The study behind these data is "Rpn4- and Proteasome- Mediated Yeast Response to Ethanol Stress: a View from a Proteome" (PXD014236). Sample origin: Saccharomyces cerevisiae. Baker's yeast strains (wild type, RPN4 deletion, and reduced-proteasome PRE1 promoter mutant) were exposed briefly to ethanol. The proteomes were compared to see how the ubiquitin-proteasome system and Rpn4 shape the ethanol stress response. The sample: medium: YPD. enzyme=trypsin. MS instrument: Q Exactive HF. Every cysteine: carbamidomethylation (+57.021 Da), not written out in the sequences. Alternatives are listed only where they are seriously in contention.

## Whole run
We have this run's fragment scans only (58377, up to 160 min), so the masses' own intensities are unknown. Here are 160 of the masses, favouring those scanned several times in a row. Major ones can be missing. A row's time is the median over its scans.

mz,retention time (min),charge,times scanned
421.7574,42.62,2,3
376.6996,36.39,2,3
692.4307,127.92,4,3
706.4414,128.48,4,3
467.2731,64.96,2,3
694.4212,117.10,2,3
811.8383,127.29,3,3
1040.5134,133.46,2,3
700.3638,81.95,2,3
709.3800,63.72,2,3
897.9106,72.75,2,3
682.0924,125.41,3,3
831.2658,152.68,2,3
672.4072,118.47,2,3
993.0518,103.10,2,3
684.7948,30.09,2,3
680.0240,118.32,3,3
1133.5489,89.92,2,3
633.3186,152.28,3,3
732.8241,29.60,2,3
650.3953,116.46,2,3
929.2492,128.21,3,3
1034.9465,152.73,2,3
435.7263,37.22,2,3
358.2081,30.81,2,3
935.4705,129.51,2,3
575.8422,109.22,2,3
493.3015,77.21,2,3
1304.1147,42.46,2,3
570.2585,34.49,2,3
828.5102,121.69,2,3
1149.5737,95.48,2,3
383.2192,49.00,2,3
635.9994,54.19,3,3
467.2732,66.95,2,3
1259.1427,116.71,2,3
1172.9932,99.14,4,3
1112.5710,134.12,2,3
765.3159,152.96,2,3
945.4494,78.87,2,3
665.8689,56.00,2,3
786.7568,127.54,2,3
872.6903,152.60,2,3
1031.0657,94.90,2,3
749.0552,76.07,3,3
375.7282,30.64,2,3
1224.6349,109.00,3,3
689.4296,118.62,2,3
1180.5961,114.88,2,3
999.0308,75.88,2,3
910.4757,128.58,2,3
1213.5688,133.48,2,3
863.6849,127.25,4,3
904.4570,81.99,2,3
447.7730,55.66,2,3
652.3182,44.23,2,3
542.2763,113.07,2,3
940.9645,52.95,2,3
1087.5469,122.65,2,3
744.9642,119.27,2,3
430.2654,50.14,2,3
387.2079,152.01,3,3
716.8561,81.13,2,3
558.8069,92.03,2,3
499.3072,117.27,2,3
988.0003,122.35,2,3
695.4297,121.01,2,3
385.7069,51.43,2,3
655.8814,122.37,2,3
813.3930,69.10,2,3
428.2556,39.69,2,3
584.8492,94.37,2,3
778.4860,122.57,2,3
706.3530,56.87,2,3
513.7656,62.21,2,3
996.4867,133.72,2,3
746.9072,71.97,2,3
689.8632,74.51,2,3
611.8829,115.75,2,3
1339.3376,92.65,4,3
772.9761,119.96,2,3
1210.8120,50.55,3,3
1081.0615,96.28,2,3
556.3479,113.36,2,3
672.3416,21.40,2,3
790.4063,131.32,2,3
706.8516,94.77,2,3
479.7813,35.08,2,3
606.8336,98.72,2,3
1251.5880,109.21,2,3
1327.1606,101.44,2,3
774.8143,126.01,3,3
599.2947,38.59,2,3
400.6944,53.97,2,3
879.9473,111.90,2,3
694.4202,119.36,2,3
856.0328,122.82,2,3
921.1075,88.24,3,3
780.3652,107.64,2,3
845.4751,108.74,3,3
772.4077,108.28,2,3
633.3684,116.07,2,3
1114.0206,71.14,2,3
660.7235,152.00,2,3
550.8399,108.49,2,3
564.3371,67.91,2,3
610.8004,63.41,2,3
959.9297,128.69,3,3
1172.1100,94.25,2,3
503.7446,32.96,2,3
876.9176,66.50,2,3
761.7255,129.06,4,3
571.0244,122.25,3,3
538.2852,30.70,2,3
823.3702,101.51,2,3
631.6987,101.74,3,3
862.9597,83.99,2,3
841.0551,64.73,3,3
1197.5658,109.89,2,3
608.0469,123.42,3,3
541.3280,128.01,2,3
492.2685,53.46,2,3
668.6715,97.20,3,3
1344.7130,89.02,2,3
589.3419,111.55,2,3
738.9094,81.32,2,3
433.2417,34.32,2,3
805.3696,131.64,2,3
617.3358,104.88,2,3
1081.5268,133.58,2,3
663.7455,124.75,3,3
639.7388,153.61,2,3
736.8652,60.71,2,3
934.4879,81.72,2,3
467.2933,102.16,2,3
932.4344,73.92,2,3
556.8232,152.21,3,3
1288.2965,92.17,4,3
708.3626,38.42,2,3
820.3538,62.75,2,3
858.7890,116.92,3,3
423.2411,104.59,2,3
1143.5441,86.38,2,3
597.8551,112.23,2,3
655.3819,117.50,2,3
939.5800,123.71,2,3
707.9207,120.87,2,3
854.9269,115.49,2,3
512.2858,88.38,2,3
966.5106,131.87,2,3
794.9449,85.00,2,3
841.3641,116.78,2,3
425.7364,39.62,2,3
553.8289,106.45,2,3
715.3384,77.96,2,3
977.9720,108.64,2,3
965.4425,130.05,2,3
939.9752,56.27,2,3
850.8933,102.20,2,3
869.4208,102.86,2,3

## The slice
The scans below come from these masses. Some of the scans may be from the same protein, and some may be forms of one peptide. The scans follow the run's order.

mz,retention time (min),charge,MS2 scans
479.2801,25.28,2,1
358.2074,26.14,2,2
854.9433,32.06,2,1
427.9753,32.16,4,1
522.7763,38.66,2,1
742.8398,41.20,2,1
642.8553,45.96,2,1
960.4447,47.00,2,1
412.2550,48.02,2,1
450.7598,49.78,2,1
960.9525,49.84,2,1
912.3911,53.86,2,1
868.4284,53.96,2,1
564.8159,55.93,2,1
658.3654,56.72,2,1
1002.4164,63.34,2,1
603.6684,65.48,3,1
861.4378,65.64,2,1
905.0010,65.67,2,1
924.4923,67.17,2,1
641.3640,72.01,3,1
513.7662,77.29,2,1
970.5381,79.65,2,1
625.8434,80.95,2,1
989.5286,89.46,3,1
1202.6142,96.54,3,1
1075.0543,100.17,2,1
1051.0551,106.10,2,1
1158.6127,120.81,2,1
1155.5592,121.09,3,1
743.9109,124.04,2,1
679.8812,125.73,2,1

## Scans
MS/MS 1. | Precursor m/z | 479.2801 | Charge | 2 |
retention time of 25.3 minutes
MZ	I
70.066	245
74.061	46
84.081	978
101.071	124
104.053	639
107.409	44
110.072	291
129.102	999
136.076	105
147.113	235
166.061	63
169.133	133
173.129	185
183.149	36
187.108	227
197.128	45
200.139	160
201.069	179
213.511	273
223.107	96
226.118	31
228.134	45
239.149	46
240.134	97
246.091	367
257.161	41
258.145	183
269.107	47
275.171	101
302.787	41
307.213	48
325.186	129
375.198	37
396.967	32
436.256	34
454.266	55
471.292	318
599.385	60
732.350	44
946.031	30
Fragment matches: y1-H2O = 129.10, K-NH3 immonium = 84.08, M immonium = 104.05, b2 = 246.09, y4 = 471.29, P immonium = 70.07, y1 = 147.11, y2-NH3 = 258.15, internal PVQ = 325.19, Q immonium = 101.07, y2 = 275.17, y5 = 599.39, y4-NH3 = 454.27, y2-H2O = 257.16
Interpretation: MNIKPVQK 99%

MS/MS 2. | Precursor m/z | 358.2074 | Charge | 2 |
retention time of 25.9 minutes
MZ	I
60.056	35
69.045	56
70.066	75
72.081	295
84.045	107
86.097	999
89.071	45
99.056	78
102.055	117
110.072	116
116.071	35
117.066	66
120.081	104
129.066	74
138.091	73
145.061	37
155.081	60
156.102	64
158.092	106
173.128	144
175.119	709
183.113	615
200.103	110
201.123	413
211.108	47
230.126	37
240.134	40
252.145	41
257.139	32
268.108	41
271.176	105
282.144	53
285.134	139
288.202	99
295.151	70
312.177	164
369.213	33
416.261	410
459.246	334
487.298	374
Fragment matches: L/I immonium = 86.10, y1 = 175.12, a2 = 201.12, y4 = 416.26, y5 = 487.30, V immonium = 72.08, a1 = 102.06, internal AGA = 200.10, E-H2O immonium = 84.05, y1-NH3 = 158.09, y2-NH3 = 271.18, y2 = 288.20, internal AG = 129.07, b3-H2O = 282.14, b2-H2O = 211.11
Interpretation: EVAGAIR 80%

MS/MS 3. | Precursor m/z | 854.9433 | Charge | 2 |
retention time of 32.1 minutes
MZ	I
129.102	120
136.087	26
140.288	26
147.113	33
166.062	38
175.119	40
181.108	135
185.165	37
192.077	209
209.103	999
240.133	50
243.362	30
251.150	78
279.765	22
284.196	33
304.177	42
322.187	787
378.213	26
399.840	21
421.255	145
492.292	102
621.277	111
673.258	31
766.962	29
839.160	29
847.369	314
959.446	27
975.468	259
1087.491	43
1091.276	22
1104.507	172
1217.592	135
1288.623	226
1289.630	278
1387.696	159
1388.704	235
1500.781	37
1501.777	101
Fragment matches: b2 = 209.10, b3 = 322.19, y7 = 847.37, y11 isotope = 1289.63, y8 = 975.47, b13-H2O = 1388.70, y11 = 1288.62, y9 = 1104.51, y12 = 1387.70, b4 = 421.26, a2 = 181.11, y10 = 1217.59, y5 = 621.28, b5 = 492.29, internal HL = 251.15, y9-NH3 = 1087.49, b3-H2O = 304.18, y1 = 175.12, y13 = 1500.78, internal LVA = 284.20, internal PECTGQ = 673.26
Interpretation: AHLVAIEKPECTGQR 99%

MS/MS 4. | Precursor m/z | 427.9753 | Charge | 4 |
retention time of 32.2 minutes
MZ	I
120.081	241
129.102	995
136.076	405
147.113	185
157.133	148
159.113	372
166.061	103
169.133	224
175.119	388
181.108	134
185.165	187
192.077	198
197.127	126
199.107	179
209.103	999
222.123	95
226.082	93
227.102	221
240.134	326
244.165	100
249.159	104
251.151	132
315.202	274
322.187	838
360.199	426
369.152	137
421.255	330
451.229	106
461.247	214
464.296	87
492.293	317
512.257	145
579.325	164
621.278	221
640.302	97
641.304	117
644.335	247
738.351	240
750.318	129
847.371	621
The same neutral mass as scan 3, in a different charge state and at about the same time. The peaks in common include scan 3's b2, b3, b4, b5, y1, y5 and y7.
Fragment matches: b2 = 209.10, b3 = 322.19, y7 = 847.37, y3 = 360.20, y1 = 175.12, b4 = 421.26, b5 = 492.29, internal PE = 227.10, y5 = 621.28, y4 = 461.25, internal PE-CO = 199.11, b14+++ = 512.26, a2 = 181.11, internal HL = 251.15, y6 = 750.32, y4-H2O++ = 222.12, a5 = 464.30
Interpretation: AHLVAIEKPECTGQR 99%

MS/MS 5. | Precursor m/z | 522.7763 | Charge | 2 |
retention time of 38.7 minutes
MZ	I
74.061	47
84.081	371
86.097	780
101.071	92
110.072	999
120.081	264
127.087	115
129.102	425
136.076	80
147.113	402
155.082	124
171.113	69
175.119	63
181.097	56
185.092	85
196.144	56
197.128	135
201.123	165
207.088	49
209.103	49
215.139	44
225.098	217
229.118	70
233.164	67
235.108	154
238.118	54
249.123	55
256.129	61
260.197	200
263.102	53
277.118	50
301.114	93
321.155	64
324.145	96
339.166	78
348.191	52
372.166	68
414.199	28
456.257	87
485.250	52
Fragment matches: H immonium = 110.07, L/I immonium = 86.10, y1-H2O = 129.10, y1 = 147.11, K-NH3 immonium = 84.08, F immonium = 120.08, b2 = 225.10, y2 = 260.20, internal DL-CO = 201.12, internal SF = 235.11, internal AND = 301.11, internal DL = 229.12, b3 = 372.17, internal SFL = 348.19, b4 = 485.25, b2-H2O = 207.09, internal LAND = 414.20
Interpretation: HSFLANDLK 98%

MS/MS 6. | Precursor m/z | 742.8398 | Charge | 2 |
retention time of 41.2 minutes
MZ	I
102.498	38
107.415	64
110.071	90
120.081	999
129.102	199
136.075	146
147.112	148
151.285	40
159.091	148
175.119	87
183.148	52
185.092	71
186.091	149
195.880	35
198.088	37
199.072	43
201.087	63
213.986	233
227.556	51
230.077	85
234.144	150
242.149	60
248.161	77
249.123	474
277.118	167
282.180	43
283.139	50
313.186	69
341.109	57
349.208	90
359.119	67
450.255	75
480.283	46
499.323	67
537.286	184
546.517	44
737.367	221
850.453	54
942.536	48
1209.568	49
Fragment matches: F immonium = 120.08, a2 = 249.12, y7 = 737.37, y1-H2O = 129.10, y5 = 537.29, b2 = 277.12, y1 = 147.11, y3 = 349.21, internal ND = 230.08, y2 = 248.16, y4 = 450.26, internal END = 359.12, internal AE = 201.09, internal END-H2O = 341.11, y8 = 850.45
Interpretation: FENDELAESTTTK 99%

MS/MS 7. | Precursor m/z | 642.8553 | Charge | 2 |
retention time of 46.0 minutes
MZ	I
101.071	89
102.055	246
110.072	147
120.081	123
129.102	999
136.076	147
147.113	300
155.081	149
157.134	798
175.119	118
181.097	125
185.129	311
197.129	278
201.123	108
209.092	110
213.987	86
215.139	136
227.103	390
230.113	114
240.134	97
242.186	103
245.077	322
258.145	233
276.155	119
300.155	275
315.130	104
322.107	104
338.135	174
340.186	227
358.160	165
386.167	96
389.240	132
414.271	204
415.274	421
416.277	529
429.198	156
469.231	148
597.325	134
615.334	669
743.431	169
Fragment matches: y1-H2O = 129.10, a2 = 157.13, y5 = 615.33, b2 = 185.13, y1 = 147.11, b3 = 300.16, E immonium = 102.06, y2-H2O = 258.15, internal PEI = 340.19, y6 = 743.43, internal LDE = 358.16, b4 = 429.20, internal PEIE = 469.23, y5-H2O = 597.33, y3 = 389.24, y2 = 276.16
Interpretation: ALDELKPEIEK 99%

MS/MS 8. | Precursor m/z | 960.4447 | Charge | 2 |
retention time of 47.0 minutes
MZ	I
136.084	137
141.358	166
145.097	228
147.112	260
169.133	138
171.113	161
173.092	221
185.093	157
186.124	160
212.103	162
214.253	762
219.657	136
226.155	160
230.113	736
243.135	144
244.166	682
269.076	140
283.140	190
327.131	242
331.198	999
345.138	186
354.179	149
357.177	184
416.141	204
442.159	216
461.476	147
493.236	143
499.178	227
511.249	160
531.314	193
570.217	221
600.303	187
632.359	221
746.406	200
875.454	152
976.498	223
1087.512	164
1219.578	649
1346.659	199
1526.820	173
Fragment matches: y3 = 331.20, b3 = 230.11, y2 = 244.17, y11 = 1219.58, y1 = 147.11, b4-H2O = 327.13, a2 = 145.10, b6-H2O = 499.18, y9 = 976.50, b7-H2O = 570.22, b2 = 173.09, y6 = 632.36, b5-H2O = 442.16, y7 = 746.41, y5 = 531.31, b4 = 345.14, internal LDQ = 357.18, y10-NH3 = 1087.51, b3-H2O = 212.10, y2-H2O = 226.16, internal SP = 185.09, y8 = 875.45
Interpretation: TAGDDGALDQTENTSISPK 99%

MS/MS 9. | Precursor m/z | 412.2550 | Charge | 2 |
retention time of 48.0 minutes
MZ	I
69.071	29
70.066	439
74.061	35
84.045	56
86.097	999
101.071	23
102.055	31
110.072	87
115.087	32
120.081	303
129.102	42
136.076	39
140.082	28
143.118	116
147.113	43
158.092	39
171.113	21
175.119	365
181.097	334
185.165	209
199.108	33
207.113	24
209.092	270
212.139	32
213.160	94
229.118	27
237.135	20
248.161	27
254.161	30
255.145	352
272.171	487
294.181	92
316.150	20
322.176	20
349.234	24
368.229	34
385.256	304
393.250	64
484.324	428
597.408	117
Fragment matches: L/I immonium = 86.10, y2 = 272.17, P immonium = 70.07, y4 = 484.32, y1 = 175.12, y2-NH3 = 255.15, y3 = 385.26, b2-H2O = 209.09, internal IV-CO = 185.17, y5 = 597.41, internal IV = 213.16, E-H2O immonium = 84.05, y1-NH3 = 158.09, y3-NH3 = 368.23, a2 = 199.11, a1 = 102.06, y2-H2O = 254.16, b3-H2O = 322.18
Interpretation: EPIVIPR 99%

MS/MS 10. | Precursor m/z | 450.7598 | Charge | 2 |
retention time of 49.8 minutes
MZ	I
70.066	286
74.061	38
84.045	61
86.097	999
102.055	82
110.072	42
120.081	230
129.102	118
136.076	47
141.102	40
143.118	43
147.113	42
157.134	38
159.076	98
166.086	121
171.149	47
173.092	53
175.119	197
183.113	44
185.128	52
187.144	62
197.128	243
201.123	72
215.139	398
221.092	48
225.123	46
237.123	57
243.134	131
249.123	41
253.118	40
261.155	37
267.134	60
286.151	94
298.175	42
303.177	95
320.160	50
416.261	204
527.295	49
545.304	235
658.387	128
Fragment matches: L/I immonium = 86.10, a2 = 215.14, y4 = 545.30, y3 = 416.26, y1 = 175.12, b2 = 243.13, y5 = 658.39, y2 = 303.18, y2-NH3 = 286.15, a1 = 102.06, E-H2O immonium = 84.05, y4-H2O = 527.30, b2-H2O = 225.12
Interpretation: ELLEIQR 98%

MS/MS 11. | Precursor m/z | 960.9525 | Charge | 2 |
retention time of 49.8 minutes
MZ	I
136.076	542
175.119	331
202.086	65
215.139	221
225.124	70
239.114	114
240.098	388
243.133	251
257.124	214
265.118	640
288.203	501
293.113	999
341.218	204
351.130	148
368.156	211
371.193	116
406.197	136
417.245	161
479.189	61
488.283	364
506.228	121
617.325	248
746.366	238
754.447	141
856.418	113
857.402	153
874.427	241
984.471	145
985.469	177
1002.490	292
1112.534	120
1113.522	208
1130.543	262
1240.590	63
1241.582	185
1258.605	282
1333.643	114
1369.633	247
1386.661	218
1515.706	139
Fragment matches: b2 = 293.11, a2 = 265.12, Y immonium = 136.08, y2 = 288.20, y4 = 488.28, y1 = 175.12, y8 = 1002.49, y10 = 1258.61, y9 = 1130.54, internal EL = 243.13, y5 = 617.33, y11-NH3 = 1369.63, y7 = 874.43, y6 = 746.37, internal EL-CO = 215.14, y11 = 1386.66, internal QQ = 257.12, y9-NH3 = 1113.52, y10-NH3 = 1241.58, y8-H2O isotope = 985.47, y3 = 417.25, y7-NH3 = 857.40, y8-H2O = 984.47, y12 = 1515.71, b3 = 406.20, y9-H2O = 1112.53, internal LEQ = 371.19, y7-H2O = 856.42, internal EL-H2O = 225.12, y10-H2O = 1240.59
Interpretation: YELEQQQQQEEAELR 99%

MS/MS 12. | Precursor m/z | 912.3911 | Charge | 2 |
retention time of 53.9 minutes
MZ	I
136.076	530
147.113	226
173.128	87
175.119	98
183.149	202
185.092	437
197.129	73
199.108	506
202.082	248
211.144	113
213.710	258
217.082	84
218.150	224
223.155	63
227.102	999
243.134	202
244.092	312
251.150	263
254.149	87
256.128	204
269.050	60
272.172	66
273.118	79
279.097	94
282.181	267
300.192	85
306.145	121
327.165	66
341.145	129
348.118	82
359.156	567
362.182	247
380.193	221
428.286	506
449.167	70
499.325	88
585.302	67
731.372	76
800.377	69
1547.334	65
Fragment matches: no ion series assigned
Interpretation: not identified

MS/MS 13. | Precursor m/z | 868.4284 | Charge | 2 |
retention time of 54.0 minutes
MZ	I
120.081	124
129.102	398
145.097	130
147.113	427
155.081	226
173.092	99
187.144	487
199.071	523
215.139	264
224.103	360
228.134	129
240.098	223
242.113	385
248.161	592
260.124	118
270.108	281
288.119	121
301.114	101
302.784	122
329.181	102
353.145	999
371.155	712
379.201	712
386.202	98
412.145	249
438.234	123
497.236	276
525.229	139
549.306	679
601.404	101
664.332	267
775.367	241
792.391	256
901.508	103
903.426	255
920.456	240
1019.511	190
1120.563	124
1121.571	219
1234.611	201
Fragment matches: b4-H2O = 371.16, y3 = 379.20, y5 = 549.31, y2 = 248.16, b2-H2O = 199.07, internal TL-CO = 187.14, y1 = 147.11, y1-H2O = 129.10, b3-H2O = 270.11, y6 = 664.33, internal TL = 215.14, y7 = 792.39, y8-NH3 = 903.43, y7-NH3 = 775.37, y8 = 920.46, internal AT-H2O = 155.08, y11 = 1234.61, y9 = 1019.51, internal AT-CO = 145.10, internal LN = 228.13, y10 = 1120.56, b3 = 288.12, a3 = 260.12, internal TLN = 329.18, internal QDG = 301.11, internal AT = 173.09
Interpretation: ESATLNTVQQDGIMTK 99%

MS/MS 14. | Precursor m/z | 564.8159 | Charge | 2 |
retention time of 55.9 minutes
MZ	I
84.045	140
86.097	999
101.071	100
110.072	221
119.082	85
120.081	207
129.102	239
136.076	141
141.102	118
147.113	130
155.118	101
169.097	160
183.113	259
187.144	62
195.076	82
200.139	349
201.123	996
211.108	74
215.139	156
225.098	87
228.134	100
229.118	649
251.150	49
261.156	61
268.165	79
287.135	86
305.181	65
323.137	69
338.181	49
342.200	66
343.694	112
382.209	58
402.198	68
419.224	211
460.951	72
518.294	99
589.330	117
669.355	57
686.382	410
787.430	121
Fragment matches: L/I immonium = 86.10, a2 = 201.12, b2 = 229.12, y7 = 686.38, y1-H2O = 129.10, y4 = 419.22, internal PA = 169.10, internal LT = 215.14, y1 = 147.11, y8 = 787.43, internal PA-CO = 141.10, y6 = 589.33, y7++ = 343.69, y5 = 518.29, internal PAV = 268.17, b2-H2O = 211.11, y4-NH3 = 402.20, b3 = 342.20, y3 = 305.18, internal LT-CO = 187.14, internal PAVN = 382.21, y7-NH3 = 669.36
Interpretation: DLLTPAVNGTK 99%

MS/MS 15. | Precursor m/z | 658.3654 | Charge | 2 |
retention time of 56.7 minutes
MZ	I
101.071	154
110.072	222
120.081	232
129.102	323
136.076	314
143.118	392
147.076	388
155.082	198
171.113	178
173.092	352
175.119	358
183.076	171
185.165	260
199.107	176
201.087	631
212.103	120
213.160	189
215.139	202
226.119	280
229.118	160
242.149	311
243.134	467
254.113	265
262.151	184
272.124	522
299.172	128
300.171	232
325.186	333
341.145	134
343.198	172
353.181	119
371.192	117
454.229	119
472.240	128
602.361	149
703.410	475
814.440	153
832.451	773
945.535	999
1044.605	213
Fragment matches: y8 = 945.54, y7 = 832.45, b2 = 201.09, b3 = 272.12, y6 = 703.41, internal IE = 243.13, internal AV-CO = 143.12, y1 = 175.12, a2 = 173.09, internal QL = 242.15, b3-H2O = 254.11, internal VI-CO = 185.17, y9 = 1044.61, internal IE-CO = 215.14, internal VI = 213.16, y2 = 262.15, internal AV = 171.11, a4 = 343.20, b2-H2O = 183.08, Q immonium = 101.07, y7-H2O = 814.44, y5 = 602.36, internal IETQ = 472.24, b4-H2O = 353.18, b4 = 371.19
Interpretation: EAAVIETQLVSR 99%

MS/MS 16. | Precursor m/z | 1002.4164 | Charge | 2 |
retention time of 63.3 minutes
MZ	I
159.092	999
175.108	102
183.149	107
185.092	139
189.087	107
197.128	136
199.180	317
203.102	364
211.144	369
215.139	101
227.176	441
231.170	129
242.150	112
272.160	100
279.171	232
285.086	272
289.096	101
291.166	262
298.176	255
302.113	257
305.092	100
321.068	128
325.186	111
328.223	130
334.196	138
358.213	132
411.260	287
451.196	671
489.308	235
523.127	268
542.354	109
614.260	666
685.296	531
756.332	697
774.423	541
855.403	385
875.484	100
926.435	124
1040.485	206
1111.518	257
Fragment matches: W immonium = 159.09, y7 = 756.33, y4 = 451.20, y5 = 614.26, y6 = 685.30, y8 = 855.40, y3 = 291.17, internal WD = 302.11, y11 = 1111.52, y10 = 1040.49, y9 = 926.44, internal AVA = 242.15, a2 = 189.09, internal CQ = 289.10, internal CGS = 305.09
Interpretation: DTWDSCQANAVAAYCGSK 98%

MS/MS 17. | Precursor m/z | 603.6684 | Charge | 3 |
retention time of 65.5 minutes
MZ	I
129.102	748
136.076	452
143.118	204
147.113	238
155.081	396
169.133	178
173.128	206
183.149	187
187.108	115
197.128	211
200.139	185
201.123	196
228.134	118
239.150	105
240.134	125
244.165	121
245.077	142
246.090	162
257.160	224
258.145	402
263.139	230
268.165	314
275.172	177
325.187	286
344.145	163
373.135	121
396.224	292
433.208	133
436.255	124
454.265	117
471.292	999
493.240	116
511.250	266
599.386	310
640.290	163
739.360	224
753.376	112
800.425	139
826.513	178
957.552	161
Compared with scan 1, this peptide measures about 851.44 Da heavier. Recurring here: scan 1's y1, y2, y4 and y5.
Fragment matches: y4 = 471.29, y1-H2O = 129.10, y2-NH3 = 258.15, b3 = 268.17, y5 = 599.39, internal PGLQ = 396.22, internal PVQ = 325.19, internal PGLQD = 511.25, y1 = 147.11, y2-H2O = 257.16, a2 = 183.15, y7 = 826.51, y2 = 275.17, internal DEV = 344.15, internal PGLQDE = 640.29, y8 = 957.55, internal QDE = 373.14, y4-NH3 = 454.27, b7 = 753.38
Interpretation: LPGLQDEVMNIKPVQK 99%

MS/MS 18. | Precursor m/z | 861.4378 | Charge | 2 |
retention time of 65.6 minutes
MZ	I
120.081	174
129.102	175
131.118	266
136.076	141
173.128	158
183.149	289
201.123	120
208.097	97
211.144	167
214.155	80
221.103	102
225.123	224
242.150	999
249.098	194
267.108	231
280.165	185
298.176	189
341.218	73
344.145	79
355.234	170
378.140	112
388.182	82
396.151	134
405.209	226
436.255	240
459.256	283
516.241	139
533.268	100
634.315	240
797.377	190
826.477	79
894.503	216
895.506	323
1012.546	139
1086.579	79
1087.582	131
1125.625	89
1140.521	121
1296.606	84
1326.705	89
Fragment matches: b2 = 242.15, y6 = 634.32, y4 = 405.21, b2-NH3 = 225.12, y7 = 797.38, y1-H2O = 129.10, b3 = 355.23, Y immonium = 136.08, y5-NH3 = 516.24, y10 = 1140.52, y5 = 533.27, y12 = 1296.61, y4-NH3 = 388.18, a2 = 214.16, internal VED = 344.15, internal LAGV = 341.22
Interpretation: LQLAGVEDVYTQSNGK 99%

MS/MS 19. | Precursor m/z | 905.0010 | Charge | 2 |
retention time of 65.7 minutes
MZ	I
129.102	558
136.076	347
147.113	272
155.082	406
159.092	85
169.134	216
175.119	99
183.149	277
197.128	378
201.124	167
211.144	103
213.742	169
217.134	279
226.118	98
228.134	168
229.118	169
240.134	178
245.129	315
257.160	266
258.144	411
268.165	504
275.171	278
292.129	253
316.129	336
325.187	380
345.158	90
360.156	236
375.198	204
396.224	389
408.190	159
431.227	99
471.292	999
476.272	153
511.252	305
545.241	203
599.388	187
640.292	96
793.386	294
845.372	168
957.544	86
The same neutral mass as scan 17, in a different charge state and at about the same time. Shared peaks include that scan's b3, y1, y2, y4 and y5.
Fragment matches: y4 = 471.29, y1-H2O = 129.10, b3 = 268.17, y2-NH3 = 258.14, internal PGLQ = 396.22, internal PVQ = 325.19, internal PGLQD = 511.25, y2 = 275.17, a2 = 183.15, y1 = 147.11, y2-H2O = 257.16, internal EVM = 360.16, y5 = 599.39, b2 = 211.14, internal PGLQDE = 640.29, internal VMN = 345.16
Interpretation: LPGLQDEVMNIKPVQK 90%

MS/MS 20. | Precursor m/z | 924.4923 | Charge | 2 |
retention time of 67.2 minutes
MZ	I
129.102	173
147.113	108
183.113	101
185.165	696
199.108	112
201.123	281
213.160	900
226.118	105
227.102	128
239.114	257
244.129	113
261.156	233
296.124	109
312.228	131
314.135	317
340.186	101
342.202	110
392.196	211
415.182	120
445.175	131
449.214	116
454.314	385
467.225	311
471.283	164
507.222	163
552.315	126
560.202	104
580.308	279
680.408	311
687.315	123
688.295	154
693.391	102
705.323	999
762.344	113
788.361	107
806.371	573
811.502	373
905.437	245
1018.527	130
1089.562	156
Fragment matches: y6 = 705.32, b2 = 213.16, a2 = 185.17, y7 = 806.37, internal PTD = 314.14, internal VT = 201.12, y8 = 905.44, y2 = 261.16, y3 = 392.20, y1-H2O = 129.10, y4 = 507.22, y10 = 1089.56, y6-NH3 = 688.30, internal PTDM = 445.18, b3 = 312.23, y9 = 1018.53, y6-H2O = 687.32, internal TPTD = 415.18, y2-NH3 = 244.13, internal TP = 199.11, internal PTD-H2O = 296.12, y1 = 147.11, y7-H2O = 788.36, internal VT-H2O = 183.11
Interpretation: VIVTSSTAALVTPTDMNK 99%

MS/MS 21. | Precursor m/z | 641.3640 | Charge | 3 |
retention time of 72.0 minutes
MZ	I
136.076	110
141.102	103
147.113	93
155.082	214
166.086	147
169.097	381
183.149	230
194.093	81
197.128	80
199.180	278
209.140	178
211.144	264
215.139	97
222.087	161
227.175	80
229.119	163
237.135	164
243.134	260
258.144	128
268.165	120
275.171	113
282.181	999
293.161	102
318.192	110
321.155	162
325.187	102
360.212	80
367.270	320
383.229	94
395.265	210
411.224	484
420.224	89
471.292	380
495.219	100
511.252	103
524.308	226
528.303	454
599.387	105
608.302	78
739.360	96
Relative to scan 19, the neutral mass is about 113.08 Da heavier. The peaks in common include scan 19's y1, y2, y4 and y5.
Fragment matches: y4 = 471.29, a2 = 199.18, y2-NH3 = 258.14, y2 = 275.17, y5 = 599.39, y1 = 147.11, b2 = 227.18
Interpretation: LLPGLQDEVMNIKPVQK 85%

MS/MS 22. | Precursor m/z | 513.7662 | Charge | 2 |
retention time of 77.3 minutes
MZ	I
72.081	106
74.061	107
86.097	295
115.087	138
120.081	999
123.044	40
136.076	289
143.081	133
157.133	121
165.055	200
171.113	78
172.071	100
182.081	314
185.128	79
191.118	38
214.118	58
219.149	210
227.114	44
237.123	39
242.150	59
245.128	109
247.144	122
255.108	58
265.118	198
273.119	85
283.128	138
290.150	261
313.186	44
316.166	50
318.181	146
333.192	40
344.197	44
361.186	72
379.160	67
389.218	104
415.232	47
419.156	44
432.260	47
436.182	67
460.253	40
Fragment matches: F immonium = 120.08, y1 = 182.08, L/I immonium = 86.10, Y immonium = 136.08, b3 = 290.15, internal FV-CO = 219.15, y2-H2O = 265.12, internal AFV = 318.18, y2 = 283.13, a2 = 115.09, b2 = 143.08, internal FV = 247.14, internal AI-CO = 157.13, T immonium = 74.06, V immonium = 72.08, b4 = 389.22, internal GN = 172.07, internal GNT = 273.12, internal AI = 185.13, internal VA = 171.11, y4-H2O = 436.18, y3-H2O = 379.16, internal AIG = 242.15, internal GNT-H2O = 255.11, a5 = 432.26, b5 = 460.25
Interpretation: AAFVAIGNTY 99%

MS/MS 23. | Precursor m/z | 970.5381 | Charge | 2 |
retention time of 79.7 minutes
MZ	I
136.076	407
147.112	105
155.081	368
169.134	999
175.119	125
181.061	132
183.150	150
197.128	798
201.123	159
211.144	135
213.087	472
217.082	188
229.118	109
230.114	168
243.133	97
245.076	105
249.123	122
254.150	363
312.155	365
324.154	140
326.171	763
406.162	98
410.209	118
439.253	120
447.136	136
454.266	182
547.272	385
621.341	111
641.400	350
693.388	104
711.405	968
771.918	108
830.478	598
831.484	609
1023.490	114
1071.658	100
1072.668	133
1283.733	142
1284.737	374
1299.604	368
Fragment matches: no ion series assigned
Interpretation: unassigned

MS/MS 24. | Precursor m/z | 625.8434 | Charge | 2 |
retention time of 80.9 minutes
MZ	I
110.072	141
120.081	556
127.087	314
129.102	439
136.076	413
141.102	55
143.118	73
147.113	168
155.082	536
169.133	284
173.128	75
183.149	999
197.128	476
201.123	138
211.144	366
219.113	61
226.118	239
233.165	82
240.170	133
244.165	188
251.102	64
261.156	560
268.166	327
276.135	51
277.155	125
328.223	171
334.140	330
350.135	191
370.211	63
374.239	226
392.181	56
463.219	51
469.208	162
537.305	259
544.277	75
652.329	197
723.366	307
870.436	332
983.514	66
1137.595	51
Fragment matches: y2 = 261.16, F immonium = 120.08, y1-H2O = 129.10, Y immonium = 136.08, y7 = 870.44, internal FAD = 334.14, b3 = 268.17, y6 = 723.37, y4 = 537.31, y3 = 374.24, y5 = 652.33, internal ADY = 350.14, y1 = 147.11, a3 = 240.17, internal PLFAD = 544.28, a2 = 143.12, y8 = 983.51, internal DYL = 392.18, internal ADYL = 463.22, y10 = 1137.60
Interpretation: IGPLFADYLNK 99%

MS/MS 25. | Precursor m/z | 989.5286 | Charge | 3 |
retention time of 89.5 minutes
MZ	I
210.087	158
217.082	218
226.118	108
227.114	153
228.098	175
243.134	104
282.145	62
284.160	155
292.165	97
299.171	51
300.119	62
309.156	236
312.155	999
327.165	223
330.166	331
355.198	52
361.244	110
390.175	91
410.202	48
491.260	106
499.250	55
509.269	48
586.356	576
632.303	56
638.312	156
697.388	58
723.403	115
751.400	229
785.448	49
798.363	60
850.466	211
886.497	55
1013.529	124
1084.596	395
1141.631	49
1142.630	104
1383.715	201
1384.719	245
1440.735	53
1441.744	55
Fragment matches: b3-H2O = 312.16, y5 = 586.36, y10 = 1084.60, b3 = 330.17, y13 isotope = 1384.72, internal PGPG = 309.16, b8 = 751.40, internal PQT = 327.17, b2 = 217.08, y13 = 1383.72, a8 = 723.40, y3 = 361.24, internal QP = 226.12, internal LE = 243.13, internal YK = 292.17, internal PSD = 300.12, y6-NH3 = 697.39, y8 = 886.50, internal PTTAQ = 499.25, internal PGSL = 355.20, y7 = 785.45, internal PGPGSL = 509.27
Interpretation: DTLIPGPGSLELVYKPSDPTTAQPQTLK 90%

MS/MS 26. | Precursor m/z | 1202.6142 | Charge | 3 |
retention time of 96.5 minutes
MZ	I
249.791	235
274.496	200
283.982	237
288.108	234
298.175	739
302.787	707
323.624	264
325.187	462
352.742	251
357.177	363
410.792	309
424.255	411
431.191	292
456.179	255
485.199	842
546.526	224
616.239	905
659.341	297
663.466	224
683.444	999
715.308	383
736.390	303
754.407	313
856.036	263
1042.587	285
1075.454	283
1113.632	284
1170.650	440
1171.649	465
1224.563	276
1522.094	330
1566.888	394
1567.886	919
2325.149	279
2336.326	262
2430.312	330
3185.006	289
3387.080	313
Fragment matches: y6 = 683.44, y16 isotope = 1567.89, y12 isotope = 1171.65, y12 = 1170.65, y16 = 1566.89, y10 = 1042.59, y11 = 1113.63, b12 = 1224.56
Interpretation: VSGSIAICGTDYPGSENMVVPTVVGAGSSQPINVIK as its M+2 isotope 55%

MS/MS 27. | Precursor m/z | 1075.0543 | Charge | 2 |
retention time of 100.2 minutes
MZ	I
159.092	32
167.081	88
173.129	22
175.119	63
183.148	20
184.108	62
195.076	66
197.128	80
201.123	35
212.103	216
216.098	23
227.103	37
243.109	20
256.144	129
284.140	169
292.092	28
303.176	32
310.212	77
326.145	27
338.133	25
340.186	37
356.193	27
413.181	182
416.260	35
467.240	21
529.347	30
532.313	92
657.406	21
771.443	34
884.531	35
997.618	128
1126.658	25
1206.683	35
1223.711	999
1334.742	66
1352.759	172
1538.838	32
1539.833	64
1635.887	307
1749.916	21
Fragment matches: y10 = 1223.71, y13 = 1635.89, internal NP = 212.10, internal PWE = 413.18, y11 = 1352.76, internal PW = 284.14, internal PW-CO = 256.14, y8 = 997.62, y11-H2O = 1334.74, y1 = 175.12, internal NP-CO = 184.11, internal PEL = 340.19, internal EP = 227.10, y3 = 416.26, y7 = 884.53, y10-NH3 = 1206.68, y6 = 771.44, y12 = 1538.84, y2 = 303.18, W immonium = 159.09, y4 = 529.35, internal NPN = 326.15, internal LNQ = 356.19, y9 = 1126.66, y5 = 657.41, y14 = 1749.92, internal NQ = 243.11
Interpretation: TSNPNPWEPELLNQLIQR 99%

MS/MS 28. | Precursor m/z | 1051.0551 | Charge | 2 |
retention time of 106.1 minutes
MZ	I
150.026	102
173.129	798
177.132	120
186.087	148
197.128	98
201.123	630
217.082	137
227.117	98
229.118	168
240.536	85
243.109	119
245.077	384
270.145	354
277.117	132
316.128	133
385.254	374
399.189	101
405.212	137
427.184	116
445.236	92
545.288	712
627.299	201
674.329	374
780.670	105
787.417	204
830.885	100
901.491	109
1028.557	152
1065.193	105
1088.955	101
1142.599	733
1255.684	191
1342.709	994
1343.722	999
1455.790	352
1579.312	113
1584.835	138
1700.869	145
Fragment matches: y11 isotope = 1343.72, y11 = 1342.71, a2 = 173.13, y9 = 1142.60, y4 = 545.29, b2 = 201.12, internal DE = 245.08, y3 = 385.25, y5 = 674.33, b3-H2O = 270.15, y12 = 1455.79, y6 = 787.42, b6-H2O = 627.30, y10 = 1255.68, internal LD = 229.12, y8 = 1028.56, y13 = 1584.84, internal DE-CO = 217.08, internal NQ = 243.11
Interpretation: TVSLDEISLNQLLECPIR as its M+1 isotope 99%

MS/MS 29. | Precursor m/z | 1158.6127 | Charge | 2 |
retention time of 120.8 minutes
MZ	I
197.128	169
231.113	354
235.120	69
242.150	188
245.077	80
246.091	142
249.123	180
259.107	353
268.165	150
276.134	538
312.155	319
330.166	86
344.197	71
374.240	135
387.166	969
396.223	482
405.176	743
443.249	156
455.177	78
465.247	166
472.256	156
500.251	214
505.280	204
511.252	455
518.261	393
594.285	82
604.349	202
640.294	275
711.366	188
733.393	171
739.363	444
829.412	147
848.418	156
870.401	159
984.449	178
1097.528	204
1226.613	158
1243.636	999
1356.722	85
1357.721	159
Fragment matches: y11 = 1243.64, b3-H2O = 387.17, b3 = 405.18, internal FQ = 276.13, internal PGLQ = 396.22, internal PGLQD = 511.25, b4 = 518.26, b2-H2O = 259.11, internal IDT-H2O = 312.16, internal PGLQDE = 640.29, b4-H2O = 500.25, y4 = 505.28, y5 = 604.35, internal QI = 242.15, a2 = 249.12, y6 = 733.39, y11-NH3 = 1226.61, internal IIDT = 443.25, y7 = 848.42, internal LPG = 268.17, b7-H2O = 829.41, internal MN = 246.09, y3 = 374.24, internal IDT = 330.17, y12 = 1356.72, internal DE = 245.08
Interpretation: EFQIIDTLLPGLQDEVMNIK 90%

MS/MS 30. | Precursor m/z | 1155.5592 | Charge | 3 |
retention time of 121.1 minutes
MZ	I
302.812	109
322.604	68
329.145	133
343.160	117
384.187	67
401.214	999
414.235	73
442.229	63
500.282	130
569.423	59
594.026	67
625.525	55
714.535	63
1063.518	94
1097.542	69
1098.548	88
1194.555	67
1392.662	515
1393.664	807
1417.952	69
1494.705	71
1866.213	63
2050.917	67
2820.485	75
Fragment matches: y3 = 401.21, y12 isotope = 1393.66, y12 = 1392.66, b3 = 329.15, y4 = 500.28, internal DNL = 343.16, y9 = 1063.52, b10 isotope = 1098.55, a4 = 414.24, b10 = 1097.54, y3-NH3 = 384.19, y10 = 1194.56, b4 = 442.23
Interpretation: VDNLLEDLNAVLAEETETTPTMQNGTYVPER as its M+2 isotope 90%

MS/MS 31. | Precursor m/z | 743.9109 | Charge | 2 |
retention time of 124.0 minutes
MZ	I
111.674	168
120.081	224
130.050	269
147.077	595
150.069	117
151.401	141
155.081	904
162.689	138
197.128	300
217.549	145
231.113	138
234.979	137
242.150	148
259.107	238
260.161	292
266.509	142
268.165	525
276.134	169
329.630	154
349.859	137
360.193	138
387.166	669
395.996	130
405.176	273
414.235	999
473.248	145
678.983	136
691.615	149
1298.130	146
Fragment matches: y4 = 414.24, internal PG = 155.08, b3-H2O = 387.17, y1 = 147.08, internal LPG = 268.17, y2 = 260.16, b3 = 405.18, y1-NH3 = 130.05, b2-H2O = 259.11, F immonium = 120.08, internal FQ = 276.13, y2-H2O = 242.15
Interpretation: EFQIIDTLLPGLQ 85%

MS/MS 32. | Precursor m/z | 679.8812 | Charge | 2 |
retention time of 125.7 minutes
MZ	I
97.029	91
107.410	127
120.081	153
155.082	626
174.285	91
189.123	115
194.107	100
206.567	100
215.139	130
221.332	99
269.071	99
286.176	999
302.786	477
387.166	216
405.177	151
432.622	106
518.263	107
Compared with scan 29, this peptide measures about 957.46 Da lighter. The peaks in common include that scan's b3 and b4. Shifted by that mass: scan 29's y11 to 286.18 (y3 here).
Fragment matches: y3 = 286.18, internal PG = 155.08, b3-H2O = 387.17, F immonium = 120.08, b3 = 405.18, internal TL = 215.14, y2 = 189.12, b4 = 518.26
Interpretation: EFQIIDTLLPGL 90%

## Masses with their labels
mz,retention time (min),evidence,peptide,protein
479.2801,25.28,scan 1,MNIKPVQK,RPS2
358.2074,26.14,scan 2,EVAGAIR (uncertain),"RPS2, if the peptide is right"
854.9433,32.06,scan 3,AHLVAIEKPECTGQR,ARI1
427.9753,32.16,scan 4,AHLVAIEKPECTGQR,ARI1
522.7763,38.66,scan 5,HSFLANDLK,YNR021W
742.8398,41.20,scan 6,FENDELAESTTTK,LRP1
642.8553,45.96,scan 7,ALDELKPEIEK,LRP1
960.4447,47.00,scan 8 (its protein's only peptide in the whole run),TAGDDGALDQTENTSISPK,SUM1 (rests on one peptide)
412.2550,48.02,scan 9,EPIVIPR,IDP1
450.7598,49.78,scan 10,ELLEIQR,SEC3
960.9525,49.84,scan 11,YELEQQQQQEEAELR,SEC3
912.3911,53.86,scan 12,unknown,-
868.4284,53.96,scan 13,ESATLNTVQQDGIMTK,IDP1
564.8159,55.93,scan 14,DLLTPAVNGTK,ARI1
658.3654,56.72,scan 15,EAAVIETQLVSR,SEC3
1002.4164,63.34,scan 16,DTWDSCQANAVAAYCGSK,ARI1
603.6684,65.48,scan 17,LPGLQDEVMNIKPVQK,RPS2
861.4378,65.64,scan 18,LQLAGVEDVYTQSNGK,RPS2
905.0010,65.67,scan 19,LPGLQDEVMNIKPVQK,RPS2
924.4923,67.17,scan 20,VIVTSSTAALVTPTDMNK,ARI1
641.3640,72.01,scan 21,LLPGLQDEVMNIKPVQK,RPS2
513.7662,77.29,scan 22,AAFVAIGNTY,RPS2
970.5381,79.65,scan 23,unknown,-
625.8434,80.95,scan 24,IGPLFADYLNK,KTI12
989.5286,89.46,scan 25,DTLIPGPGSLELVYKPSDPTTAQPQTLK,IDP1
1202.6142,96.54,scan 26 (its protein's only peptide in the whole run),VSGSIAICGTDYPGSENMVVPTVVGAGSSQPINVIK as its M+2 isotope (uncertain),"UTH1, if the peptide is right (rests on one peptide)"
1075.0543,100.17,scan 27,TSNPNPWEPELLNQLIQR,KTI12
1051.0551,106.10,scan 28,TVSLDEISLNQLLECPIR as its M+1 isotope,SEC3
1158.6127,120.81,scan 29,EFQIIDTLLPGLQDEVMNIK,RPS2
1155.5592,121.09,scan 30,VDNLLEDLNAVLAEETETTPTMQNGTYVPER as its M+2 isotope,SEC3
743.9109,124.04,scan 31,EFQIIDTLLPGLQ,RPS2
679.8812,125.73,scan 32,EFQIIDTLLPGL,RPS2

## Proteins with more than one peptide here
- Scans 1, 17, 18, 19, 21, 22, 29, 31 and 32: 8 peptides of Small ribosomal subunit protein uS5 (RPS2, P25443). These scans cover residues 65-88, 188-203 and 213-222 of its 254 residues. Scan 2 may belong here too.
- Scans 3, 4, 14, 16 and 20: 4 peptides of NADPH-dependent aldehyde reductase ARI1 (ARI1, P53111). These scans cover residues 99-109, 126-143, 156-173 and 252-266 of its 347 residues.
- Scans 6 and 7: 2 peptides of Exosome complex protein LRP1 (LRP1, P38801). These scans cover residues 17-27 and 142-154 of its 184 residues.
- Scans 9, 13 and 25: 3 peptides of Isocitrate dehydrogenase [NADP], mitochondrial (IDP1, P21954). These scans cover residues 126-132, 159-186 and 377-392 of its 428 residues.
- Scans 10, 11, 15, 28 and 30: 5 peptides of Exocyst complex component SEC3 (SEC3, P33332). These scans cover residues 329-343, 421-427, 473-503, 736-753 and 984-995 of its 1336 residues.
- Scans 24 and 27: 2 peptides of Protein KTI12 (KTI12, P34253). These scans cover residues 126-143 and 300-310 of its 313 residues.